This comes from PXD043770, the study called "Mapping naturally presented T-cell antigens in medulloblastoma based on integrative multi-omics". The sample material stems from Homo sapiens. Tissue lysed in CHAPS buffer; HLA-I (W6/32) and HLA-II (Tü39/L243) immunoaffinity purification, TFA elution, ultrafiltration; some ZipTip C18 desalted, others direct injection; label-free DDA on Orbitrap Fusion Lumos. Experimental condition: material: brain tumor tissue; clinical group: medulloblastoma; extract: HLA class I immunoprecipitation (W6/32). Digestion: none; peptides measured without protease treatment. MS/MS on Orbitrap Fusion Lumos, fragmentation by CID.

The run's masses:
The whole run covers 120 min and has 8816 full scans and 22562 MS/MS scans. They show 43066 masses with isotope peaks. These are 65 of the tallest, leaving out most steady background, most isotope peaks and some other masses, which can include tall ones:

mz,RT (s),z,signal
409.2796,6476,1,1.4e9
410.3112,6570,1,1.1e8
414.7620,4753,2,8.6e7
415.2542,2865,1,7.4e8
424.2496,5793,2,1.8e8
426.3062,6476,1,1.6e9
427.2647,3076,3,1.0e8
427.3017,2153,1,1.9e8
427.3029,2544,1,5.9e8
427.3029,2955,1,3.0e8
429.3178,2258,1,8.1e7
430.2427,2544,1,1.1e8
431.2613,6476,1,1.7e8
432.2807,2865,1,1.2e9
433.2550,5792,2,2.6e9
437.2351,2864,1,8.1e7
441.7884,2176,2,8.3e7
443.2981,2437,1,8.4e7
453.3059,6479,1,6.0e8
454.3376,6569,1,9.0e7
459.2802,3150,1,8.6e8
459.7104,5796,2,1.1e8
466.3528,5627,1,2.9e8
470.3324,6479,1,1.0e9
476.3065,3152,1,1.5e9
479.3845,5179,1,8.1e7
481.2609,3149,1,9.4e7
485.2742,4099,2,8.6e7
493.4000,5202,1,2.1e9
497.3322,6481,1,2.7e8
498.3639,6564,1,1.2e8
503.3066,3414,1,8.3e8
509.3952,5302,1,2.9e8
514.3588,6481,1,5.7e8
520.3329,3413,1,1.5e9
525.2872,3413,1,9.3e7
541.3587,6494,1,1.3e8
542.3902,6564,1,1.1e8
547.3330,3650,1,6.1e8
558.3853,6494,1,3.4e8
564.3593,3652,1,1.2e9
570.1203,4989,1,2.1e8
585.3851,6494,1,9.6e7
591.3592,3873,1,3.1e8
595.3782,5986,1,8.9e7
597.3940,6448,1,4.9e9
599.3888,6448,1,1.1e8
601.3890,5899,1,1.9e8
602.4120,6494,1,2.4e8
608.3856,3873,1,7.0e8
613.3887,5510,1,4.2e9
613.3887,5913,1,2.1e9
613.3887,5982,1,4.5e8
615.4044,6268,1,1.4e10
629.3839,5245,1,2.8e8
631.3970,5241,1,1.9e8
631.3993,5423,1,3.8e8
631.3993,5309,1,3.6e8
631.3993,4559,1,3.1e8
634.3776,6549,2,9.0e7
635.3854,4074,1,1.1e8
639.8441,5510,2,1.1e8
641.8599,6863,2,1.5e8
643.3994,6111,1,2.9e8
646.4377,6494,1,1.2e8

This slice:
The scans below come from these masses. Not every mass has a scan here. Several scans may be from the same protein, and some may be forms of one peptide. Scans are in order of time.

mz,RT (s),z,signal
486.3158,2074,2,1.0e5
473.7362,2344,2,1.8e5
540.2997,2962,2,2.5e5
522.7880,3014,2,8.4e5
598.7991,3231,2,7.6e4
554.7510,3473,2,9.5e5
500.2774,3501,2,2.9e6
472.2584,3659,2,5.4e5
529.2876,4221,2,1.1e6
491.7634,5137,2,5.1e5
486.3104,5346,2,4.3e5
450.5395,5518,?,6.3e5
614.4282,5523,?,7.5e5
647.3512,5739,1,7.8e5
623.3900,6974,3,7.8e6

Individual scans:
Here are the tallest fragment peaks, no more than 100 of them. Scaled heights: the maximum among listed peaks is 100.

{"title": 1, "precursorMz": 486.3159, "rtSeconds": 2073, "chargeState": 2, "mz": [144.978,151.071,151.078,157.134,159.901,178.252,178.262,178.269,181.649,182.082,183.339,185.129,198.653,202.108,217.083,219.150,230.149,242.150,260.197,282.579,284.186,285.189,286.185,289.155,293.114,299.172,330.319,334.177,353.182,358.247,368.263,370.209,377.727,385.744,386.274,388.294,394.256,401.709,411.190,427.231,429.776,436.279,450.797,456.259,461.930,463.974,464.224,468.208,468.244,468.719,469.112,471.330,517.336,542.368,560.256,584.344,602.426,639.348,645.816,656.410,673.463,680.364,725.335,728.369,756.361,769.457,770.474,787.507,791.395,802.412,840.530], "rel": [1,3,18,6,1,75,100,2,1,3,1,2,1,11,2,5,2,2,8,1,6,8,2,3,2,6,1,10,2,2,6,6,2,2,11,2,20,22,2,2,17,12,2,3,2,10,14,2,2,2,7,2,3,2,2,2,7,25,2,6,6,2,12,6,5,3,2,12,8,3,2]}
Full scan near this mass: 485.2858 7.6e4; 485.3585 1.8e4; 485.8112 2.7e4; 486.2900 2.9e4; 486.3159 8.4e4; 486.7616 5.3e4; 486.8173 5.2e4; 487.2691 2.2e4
Fragment ions: {"y2": 260.197, "y3": 388.294, "y5": 602.426, "y6": 673.463, "y7": 787.507, "y7²⁺": 394.256, "y8²⁺": 450.797, "b2": 185.129, "b3": 299.172, "b4": 370.209, "b6": 584.344, "b8": 840.530, "y4-H2O": 471.330, "y7-NH3": 770.474, "y7-NH3²⁺": 385.744, "b4-NH3": 353.182, "a2": 157.134}
Match: ALNAITKKL
Confidence in the match: confident, 99%
Next best: n/a

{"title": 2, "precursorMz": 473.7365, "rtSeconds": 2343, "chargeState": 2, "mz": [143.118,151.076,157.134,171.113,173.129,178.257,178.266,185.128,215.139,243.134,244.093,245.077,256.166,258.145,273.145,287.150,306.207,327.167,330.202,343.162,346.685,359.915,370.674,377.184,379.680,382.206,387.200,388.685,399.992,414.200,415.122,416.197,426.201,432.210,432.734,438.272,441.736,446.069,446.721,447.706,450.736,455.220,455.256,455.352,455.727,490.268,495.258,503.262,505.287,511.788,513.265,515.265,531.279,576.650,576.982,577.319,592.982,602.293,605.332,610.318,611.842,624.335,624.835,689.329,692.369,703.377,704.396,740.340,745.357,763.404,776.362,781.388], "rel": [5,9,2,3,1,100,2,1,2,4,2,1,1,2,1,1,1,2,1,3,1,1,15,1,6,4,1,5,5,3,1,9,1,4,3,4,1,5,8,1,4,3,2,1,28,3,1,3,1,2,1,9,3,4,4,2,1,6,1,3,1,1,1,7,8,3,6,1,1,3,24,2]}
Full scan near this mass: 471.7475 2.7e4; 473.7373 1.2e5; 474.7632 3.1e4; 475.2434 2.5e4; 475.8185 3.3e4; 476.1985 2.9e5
Fragment ions: {"y3": 416.197, "y4": 515.265, "y5": 602.293, "y6": 689.329, "y7": 776.362, "y7²⁺": 388.685, "b2": 171.113, "b3": 258.145, "b5": 432.210, "b6": 531.279, "y2-CH4SO": 215.139, "y7-H2O²⁺": 379.680, "b4-H2O": 327.167, "b5-H2O": 414.200, "b6-H2O": 513.265, "a2": 143.118, "precursor-CH4SO²⁺": 441.736}
Match: GLSSSVHM(ox)L
Confidence in the match: confident, 99%
Next best: n/a

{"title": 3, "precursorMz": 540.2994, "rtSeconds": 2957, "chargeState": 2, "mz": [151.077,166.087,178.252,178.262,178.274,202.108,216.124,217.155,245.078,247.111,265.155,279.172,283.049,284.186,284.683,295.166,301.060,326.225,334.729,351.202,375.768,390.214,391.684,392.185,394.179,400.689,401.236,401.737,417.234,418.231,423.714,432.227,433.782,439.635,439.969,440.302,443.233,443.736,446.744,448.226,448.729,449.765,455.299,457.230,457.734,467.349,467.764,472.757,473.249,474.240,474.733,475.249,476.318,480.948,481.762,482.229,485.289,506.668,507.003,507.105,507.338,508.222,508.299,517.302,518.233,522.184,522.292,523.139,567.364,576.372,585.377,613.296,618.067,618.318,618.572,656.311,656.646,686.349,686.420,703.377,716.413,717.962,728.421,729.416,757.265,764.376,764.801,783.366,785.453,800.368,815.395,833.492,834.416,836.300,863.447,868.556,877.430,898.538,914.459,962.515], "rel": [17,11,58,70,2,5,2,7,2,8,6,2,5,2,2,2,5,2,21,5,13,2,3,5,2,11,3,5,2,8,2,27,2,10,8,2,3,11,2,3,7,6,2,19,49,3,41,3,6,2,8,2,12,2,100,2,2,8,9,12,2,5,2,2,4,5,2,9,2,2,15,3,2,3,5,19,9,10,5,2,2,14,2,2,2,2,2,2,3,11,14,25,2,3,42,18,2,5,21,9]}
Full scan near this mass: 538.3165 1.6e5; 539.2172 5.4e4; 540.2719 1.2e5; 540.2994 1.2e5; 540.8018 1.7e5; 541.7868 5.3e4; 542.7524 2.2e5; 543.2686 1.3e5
Fragment ions: {"y2": 217.155, "y7": 686.420, "y8": 833.492, "b2": 247.111, "b3": 394.179, "b5": 508.222, "b7": 764.376, "b8": 863.447, "b8²⁺": 432.227, "b9": 962.515, "b9²⁺": 481.762, "b8-NH3²⁺": 423.714, "b9-H2O²⁺": 472.757, "b9-NH3²⁺": 473.249, "precursor-CH4SO²⁺": 508.299, "FGGK internal": 390.214, "KQVV internal": 455.299}
Match: VM(ox)FGGKQVVV
Confidence in the match: confident, 99%
Next best: n/a

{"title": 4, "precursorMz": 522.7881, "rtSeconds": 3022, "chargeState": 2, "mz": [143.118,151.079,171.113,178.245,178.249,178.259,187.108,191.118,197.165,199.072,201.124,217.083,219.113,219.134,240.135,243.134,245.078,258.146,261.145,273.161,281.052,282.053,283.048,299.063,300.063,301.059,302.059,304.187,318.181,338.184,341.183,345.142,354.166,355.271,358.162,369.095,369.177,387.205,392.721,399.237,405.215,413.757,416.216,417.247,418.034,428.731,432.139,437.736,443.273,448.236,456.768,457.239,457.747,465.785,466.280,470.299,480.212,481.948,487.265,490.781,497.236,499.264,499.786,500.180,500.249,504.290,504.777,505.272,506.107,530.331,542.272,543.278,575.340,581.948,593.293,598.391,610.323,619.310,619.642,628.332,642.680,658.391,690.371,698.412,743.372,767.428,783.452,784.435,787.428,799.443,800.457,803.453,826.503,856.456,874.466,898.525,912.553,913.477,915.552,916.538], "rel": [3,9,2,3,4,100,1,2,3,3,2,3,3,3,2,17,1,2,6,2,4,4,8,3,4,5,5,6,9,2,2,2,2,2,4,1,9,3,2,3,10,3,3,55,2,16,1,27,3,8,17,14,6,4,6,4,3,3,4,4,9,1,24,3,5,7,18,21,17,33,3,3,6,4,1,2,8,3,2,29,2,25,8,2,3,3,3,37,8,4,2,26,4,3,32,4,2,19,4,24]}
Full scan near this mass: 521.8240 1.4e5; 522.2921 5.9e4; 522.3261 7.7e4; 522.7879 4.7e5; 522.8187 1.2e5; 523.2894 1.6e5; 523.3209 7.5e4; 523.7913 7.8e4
Fragment ions: {"y2": 261.145, "y3": 417.247, "y4": 530.331, "y5": 658.391, "y6": 787.428, "y7": 874.466, "y7²⁺": 437.736, "b2": 171.113, "b3": 258.146, "b6": 628.332, "b7": 784.435, "b7²⁺": 392.721, "b8": 913.477, "b8²⁺": 457.239, "y2-H2O": 243.134, "y3-H2O": 399.237, "y7-H2O": 856.456, "y7-H2O²⁺": 428.731, "b3-H2O": 240.135, "b4-H2O": 369.177, "b5-H2O": 497.236, "b6-H2O": 610.323, "b8-H2O²⁺": 448.236, "a2": 143.118, "SE-H2O internal": 199.072, "LS internal": 201.124, "SE internal": 217.083, "SEQ internal": 345.142}
Match: GLSEQIREL
Confidence in the match: confident, 99%
Next best: n/a
Another precursor seems to contribute: KLIDKLDSL (2+), giving y2 219.134, b3 355.271, b4 470.299, y5 575.340, b5 598.391, y6 690.371, y7 803.453, b7 826.503, y8 916.538

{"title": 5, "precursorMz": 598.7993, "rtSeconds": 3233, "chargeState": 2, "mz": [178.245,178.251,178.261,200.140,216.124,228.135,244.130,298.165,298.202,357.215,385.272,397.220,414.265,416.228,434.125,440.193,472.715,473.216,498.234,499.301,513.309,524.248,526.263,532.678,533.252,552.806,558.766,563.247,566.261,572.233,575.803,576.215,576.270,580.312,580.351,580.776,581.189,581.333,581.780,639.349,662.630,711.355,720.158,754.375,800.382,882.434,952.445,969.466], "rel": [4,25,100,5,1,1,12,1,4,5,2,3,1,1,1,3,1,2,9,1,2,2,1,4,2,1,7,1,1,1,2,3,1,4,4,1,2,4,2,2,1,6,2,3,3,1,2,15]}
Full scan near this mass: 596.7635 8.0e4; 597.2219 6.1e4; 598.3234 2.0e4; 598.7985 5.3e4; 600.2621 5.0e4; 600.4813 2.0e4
Fragment ions: {"y3": 397.220, "y4": 526.263, "y5": 639.349, "y6": 754.375, "y7": 882.434, "y8": 969.466, "b2": 228.135, "b7": 800.382, "b9²⁺": 533.252, "y8-NH3": 952.445, "b9-H2O²⁺": 524.248, "a2": 200.140}
Match: NLSQDLEHQL
Confidence in the match: confident, 99%
Next best: n/a

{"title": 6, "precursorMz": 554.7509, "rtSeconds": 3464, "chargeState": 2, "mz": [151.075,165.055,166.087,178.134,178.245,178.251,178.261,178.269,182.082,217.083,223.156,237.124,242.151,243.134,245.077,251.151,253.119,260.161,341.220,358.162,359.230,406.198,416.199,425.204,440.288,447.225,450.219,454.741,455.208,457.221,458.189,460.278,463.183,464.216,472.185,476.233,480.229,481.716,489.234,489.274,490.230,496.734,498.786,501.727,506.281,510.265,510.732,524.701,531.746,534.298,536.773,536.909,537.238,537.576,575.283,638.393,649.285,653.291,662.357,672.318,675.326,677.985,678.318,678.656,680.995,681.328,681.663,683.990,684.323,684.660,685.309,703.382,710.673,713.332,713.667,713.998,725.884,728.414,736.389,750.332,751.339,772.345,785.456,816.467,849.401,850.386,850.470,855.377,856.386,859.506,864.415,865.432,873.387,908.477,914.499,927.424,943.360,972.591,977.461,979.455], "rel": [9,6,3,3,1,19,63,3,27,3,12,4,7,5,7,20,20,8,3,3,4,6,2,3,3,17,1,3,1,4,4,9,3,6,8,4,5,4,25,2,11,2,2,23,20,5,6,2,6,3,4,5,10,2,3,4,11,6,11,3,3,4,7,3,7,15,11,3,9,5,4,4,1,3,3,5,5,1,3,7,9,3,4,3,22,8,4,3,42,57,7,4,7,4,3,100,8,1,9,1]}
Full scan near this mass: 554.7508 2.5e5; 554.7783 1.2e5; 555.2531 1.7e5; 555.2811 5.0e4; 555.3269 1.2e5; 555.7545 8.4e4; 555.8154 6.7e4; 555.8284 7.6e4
Fragment ions: {"y1": 182.082, "y2": 253.119, "y6": 751.339, "b2": 245.077, "b3": 358.162, "b7": 856.386, "b8": 927.424, "b8²⁺": 464.216, "b8-H2O²⁺": 455.208, "a2": 217.083}
Match: DEIFHDVAY
Confidence in the match: fairly confident, 95%
Next best: n/a

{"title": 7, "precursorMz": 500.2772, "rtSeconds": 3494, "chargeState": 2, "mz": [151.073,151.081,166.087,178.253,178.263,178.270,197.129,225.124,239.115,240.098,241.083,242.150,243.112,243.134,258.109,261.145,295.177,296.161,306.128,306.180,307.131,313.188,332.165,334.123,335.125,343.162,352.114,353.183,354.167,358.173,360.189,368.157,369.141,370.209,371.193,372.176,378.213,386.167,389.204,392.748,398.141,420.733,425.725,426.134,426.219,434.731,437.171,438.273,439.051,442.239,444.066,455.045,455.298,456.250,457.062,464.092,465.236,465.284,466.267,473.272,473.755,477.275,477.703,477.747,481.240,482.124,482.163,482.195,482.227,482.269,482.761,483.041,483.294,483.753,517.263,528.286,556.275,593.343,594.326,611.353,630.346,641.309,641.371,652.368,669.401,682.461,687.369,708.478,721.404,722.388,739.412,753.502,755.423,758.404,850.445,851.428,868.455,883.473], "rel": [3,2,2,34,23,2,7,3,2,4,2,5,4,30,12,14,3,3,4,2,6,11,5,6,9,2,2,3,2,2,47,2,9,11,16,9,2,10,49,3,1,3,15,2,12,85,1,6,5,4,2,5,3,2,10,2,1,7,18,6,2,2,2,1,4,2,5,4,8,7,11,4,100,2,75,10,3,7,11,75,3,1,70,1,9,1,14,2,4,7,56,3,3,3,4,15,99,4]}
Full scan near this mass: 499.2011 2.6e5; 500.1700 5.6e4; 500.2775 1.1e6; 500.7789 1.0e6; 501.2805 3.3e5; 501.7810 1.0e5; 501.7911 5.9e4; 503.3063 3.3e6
Fragment ions: {"y2": 261.145, "y3": 389.204, "y4": 517.263, "y5": 630.346, "y6": 687.369, "y7": 758.404, "b2": 242.150, "b3": 313.188, "b4": 370.209, "b5": 483.294, "b6": 611.353, "b7": 739.412, "b8": 868.455, "y2-H2O": 243.134, "y3-H2O": 371.193, "y3-NH3": 372.176, "b2-NH3": 225.124, "b3-H2O": 295.177, "b3-NH3": 296.161, "b4-NH3": 353.183, "b5-H2O": 465.284, "b5-NH3": 466.267, "b6-H2O": 593.343, "b6-NH3": 594.326, "b7-H2O": 721.404, "b7-NH3": 722.388, "b8-H2O": 850.445, "b8-NH3": 851.428, "a5": 455.298, "QE-H2O internal": 240.098, "QE internal": 258.109, "QQE-H2O internal": 368.157, "QQE internal": 386.167}
Match: QLAGLQQEL
Confidence in the match: confident, 99%
Next best: n/a
Another precursor seems to contribute: ALM(ox)PVLNQV (2+), giving b3 332.165, y3 360.189, y4 473.272, b5 528.286, b6 641.371, b8 883.473

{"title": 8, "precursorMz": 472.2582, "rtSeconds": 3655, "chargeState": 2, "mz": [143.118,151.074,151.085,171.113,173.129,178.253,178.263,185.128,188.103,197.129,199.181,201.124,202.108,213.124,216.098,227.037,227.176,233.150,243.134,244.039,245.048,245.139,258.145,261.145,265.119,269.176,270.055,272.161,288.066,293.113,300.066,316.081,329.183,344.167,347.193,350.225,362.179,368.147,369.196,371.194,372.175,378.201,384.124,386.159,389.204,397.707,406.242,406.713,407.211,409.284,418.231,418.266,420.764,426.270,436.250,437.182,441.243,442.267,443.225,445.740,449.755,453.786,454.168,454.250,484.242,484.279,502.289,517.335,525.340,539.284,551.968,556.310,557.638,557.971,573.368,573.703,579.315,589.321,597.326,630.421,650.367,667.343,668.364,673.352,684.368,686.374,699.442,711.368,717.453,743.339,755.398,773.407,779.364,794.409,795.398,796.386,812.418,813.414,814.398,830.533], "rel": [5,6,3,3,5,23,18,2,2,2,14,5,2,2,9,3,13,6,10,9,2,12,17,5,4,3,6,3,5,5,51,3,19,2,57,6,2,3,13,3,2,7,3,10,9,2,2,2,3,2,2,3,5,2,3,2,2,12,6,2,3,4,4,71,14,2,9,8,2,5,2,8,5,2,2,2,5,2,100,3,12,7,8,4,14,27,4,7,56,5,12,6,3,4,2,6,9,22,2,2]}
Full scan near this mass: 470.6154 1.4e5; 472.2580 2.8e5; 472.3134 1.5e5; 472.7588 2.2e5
Fragment ions: {"y2": 233.150, "y3": 347.193, "y5": 589.321, "y6": 686.374, "y7": 773.407, "b2": 171.113, "b3": 258.145, "b5": 484.242, "b6": 597.326, "b7": 711.368, "b8": 812.418, "y3-H2O": 329.183, "y4-H2O": 442.267, "y6-H2O": 668.364, "y7-H2O": 755.398, "b6-H2O": 579.315, "b8-H2O": 794.409, "b8-NH3": 795.398, "a2": 143.118}
Match: GLSPEINTL
Confidence in the match: confident, 99%
Next best: n/a

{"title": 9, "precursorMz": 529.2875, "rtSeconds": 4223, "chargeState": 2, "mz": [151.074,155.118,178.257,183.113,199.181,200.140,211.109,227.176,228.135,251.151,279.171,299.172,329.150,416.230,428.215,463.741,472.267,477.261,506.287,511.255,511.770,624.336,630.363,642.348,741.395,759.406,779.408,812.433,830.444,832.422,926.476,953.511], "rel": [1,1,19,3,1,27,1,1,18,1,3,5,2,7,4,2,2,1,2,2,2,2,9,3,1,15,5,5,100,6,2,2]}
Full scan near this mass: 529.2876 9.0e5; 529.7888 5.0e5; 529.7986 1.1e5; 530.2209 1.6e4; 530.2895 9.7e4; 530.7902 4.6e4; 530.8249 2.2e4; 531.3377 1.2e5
Fragment ions: {"y2": 279.171, "y3": 416.230, "y5": 630.363, "y6": 759.406, "y7": 830.444, "y8²⁺": 472.267, "b2": 228.135, "b3": 299.172, "b4": 428.215, "b6": 642.348, "b7": 779.408, "b8": 926.476, "b8²⁺": 463.741, "y6-H2O": 741.395, "y7-H2O": 812.433, "b2-NH3": 211.109, "b5-H2O": 511.255, "b6-H2O": 624.336, "a2": 200.140, "LH internal": 251.151}
Match: NIAETLHFL
Confidence in the match: confident, 99%
Next best: n/a

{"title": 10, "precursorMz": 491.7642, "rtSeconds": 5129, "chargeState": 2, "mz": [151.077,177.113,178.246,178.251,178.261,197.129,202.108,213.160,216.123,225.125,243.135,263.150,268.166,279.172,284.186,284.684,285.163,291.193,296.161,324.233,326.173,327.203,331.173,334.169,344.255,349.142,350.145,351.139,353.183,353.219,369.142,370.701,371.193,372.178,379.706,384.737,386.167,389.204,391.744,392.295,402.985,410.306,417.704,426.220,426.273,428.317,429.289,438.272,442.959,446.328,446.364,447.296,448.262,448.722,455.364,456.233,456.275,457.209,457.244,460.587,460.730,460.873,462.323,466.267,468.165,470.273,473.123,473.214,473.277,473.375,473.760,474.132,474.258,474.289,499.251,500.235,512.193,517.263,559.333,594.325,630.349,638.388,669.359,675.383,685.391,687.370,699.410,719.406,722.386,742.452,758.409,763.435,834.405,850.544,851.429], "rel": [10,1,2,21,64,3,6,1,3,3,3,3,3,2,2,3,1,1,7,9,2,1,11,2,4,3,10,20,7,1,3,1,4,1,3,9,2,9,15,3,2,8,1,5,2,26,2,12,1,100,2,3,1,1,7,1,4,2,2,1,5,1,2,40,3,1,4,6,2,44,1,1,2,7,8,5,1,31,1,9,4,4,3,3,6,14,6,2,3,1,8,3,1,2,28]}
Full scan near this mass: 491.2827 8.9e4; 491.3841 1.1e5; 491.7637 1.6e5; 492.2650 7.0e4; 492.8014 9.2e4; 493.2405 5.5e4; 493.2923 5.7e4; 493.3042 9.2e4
Against scan 7, this peptide measures about 17.03 Da lighter. Shared peaks include scan 7's y3, y4, y5, y6 and y7. Shifted by that mass: scan 7's b2 to 225.125, b3 to 296.161, b4 to 353.183, b5 to 466.267, b6 to 594.325.
Fragment ions: {"y3": 389.204, "y4": 517.263, "y5": 630.349, "y6": 687.370, "y7": 758.409, "b2": 225.125, "b3": 296.161, "b4": 353.183, "b5": 466.267, "b6": 594.325, "b7": 722.386, "b8": 851.429, "y2-H2O": 243.135, "y3-H2O": 371.193, "y3-NH3": 372.178, "y4-H2O": 499.251, "y4-NH3": 500.235, "y6-H2O": 669.359, "b5-H2O": 448.262, "b8-NH3": 834.405, "a2": 197.129, "a3": 268.166, "a5": 438.272, "QQE internal": 386.167}
Match: (pyro)-QLAGLQQEL
Confidence in the match: confident, 99%
Next best: n/a

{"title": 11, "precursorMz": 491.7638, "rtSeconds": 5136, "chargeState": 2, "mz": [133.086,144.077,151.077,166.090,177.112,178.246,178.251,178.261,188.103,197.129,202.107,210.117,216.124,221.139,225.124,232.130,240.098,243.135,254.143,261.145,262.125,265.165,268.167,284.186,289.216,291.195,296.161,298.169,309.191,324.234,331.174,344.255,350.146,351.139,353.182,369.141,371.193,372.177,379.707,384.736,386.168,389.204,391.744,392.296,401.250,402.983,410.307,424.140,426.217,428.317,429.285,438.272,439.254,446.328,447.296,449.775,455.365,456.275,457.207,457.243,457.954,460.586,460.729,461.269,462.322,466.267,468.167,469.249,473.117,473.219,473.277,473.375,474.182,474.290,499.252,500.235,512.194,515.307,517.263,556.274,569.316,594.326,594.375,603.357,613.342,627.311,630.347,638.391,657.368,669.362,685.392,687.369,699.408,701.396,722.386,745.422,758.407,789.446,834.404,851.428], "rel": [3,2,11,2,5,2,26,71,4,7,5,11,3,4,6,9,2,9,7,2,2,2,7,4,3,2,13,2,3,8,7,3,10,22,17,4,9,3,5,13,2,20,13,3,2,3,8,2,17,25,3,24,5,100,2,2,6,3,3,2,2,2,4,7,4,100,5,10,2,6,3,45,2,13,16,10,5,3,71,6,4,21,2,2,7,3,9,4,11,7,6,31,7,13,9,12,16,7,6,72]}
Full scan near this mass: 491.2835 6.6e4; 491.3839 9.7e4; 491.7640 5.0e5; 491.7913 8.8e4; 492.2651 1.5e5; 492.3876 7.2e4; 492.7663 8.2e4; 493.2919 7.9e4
Same precursor as scan 10 and at about the same time. Shared peaks include that scan's b6, b7, b8, y3, y4, y5, y6 and y7.
Fragment ions: {"y2": 261.145, "y3": 389.204, "y4": 517.263, "y5": 630.347, "y6": 687.369, "y7": 758.407, "b2": 225.124, "b3": 296.161, "b4": 353.182, "b5": 466.267, "b6": 594.326, "b7": 722.386, "b8": 851.428, "y2-H2O": 243.135, "y3-H2O": 371.193, "y3-NH3": 372.177, "y4-H2O": 499.252, "y4-NH3": 500.235, "y6-H2O": 669.362, "b8-NH3": 834.404, "a2": 197.129, "a3": 268.167, "a5": 438.272, "QQE internal": 386.168}
Match: (pyro)-QLAGLQQEL
Confidence in the match: confident, 99%
Next best: n/a

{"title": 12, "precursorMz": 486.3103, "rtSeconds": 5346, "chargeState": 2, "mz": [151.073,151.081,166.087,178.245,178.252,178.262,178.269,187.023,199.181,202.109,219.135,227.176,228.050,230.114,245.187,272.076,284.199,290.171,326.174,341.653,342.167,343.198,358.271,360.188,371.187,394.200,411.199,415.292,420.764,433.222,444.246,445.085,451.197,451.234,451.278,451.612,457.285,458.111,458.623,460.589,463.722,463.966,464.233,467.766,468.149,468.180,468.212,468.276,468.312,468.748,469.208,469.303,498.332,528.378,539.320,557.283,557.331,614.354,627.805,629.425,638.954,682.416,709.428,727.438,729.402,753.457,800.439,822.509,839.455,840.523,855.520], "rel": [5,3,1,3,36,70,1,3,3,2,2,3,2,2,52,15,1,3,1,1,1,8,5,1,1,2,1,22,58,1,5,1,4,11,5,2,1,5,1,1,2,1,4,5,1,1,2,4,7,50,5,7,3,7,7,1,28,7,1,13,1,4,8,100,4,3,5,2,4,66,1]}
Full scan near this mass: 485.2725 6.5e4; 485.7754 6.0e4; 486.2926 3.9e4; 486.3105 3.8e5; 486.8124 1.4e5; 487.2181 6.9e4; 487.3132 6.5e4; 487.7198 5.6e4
Fragment ions: {"y2": 245.187, "y3": 358.271, "y4": 415.292, "y5": 528.378, "y6": 629.425, "b2": 230.114, "b3": 343.198, "b4": 444.246, "b5": 557.331, "b6": 614.354, "b7": 727.438, "b8": 840.523, "y2-H2O": 227.176, "b3-NH3": 326.174, "b5-H2O": 539.320, "b7-H2O": 709.428, "b8-H2O": 822.509, "LGI internal": 284.199}
Match: TQITLGILI
Confidence in the match: confident, 99%
Next best: n/a

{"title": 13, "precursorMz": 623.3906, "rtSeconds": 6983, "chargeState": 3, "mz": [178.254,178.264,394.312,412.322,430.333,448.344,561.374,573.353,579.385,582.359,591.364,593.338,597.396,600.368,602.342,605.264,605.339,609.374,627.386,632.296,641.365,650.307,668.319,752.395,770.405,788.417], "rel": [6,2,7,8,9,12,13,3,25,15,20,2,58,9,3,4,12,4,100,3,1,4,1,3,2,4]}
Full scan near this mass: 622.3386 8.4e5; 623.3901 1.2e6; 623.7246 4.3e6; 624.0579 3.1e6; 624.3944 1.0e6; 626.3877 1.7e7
Fragment ions: no assignments
Match: no confident match

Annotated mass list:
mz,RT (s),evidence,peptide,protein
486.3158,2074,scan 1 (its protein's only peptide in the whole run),ALNAITKKL,GCN1 (rests on one peptide)
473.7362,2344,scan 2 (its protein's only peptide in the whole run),GLSSSVHM(ox)L,TECPR1 (rests on one peptide)
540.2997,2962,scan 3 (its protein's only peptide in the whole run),VM(ox)FGGKQVVV,AHCYL1 (rests on one peptide)
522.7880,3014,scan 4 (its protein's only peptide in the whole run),GLSEQIREL,PSMC6 (rests on one peptide)
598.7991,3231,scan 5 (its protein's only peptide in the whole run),NLSQDLEHQL,DHX9 (rests on one peptide)
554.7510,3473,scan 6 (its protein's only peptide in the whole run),DEIFHDVAY,SLC4A7 (or a close relative) (rests on one peptide)
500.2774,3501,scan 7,QLAGLQQEL,SUN2
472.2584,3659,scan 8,GLSPEINTL,PPP3CA
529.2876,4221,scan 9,NIAETLHFL,TRIP12
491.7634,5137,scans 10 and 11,(pyro)-QLAGLQQEL,SUN2
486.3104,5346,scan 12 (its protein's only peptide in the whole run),TQITLGILI,CD37 (rests on one peptide)
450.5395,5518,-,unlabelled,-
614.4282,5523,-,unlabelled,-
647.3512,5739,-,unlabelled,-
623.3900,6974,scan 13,unlabelled,-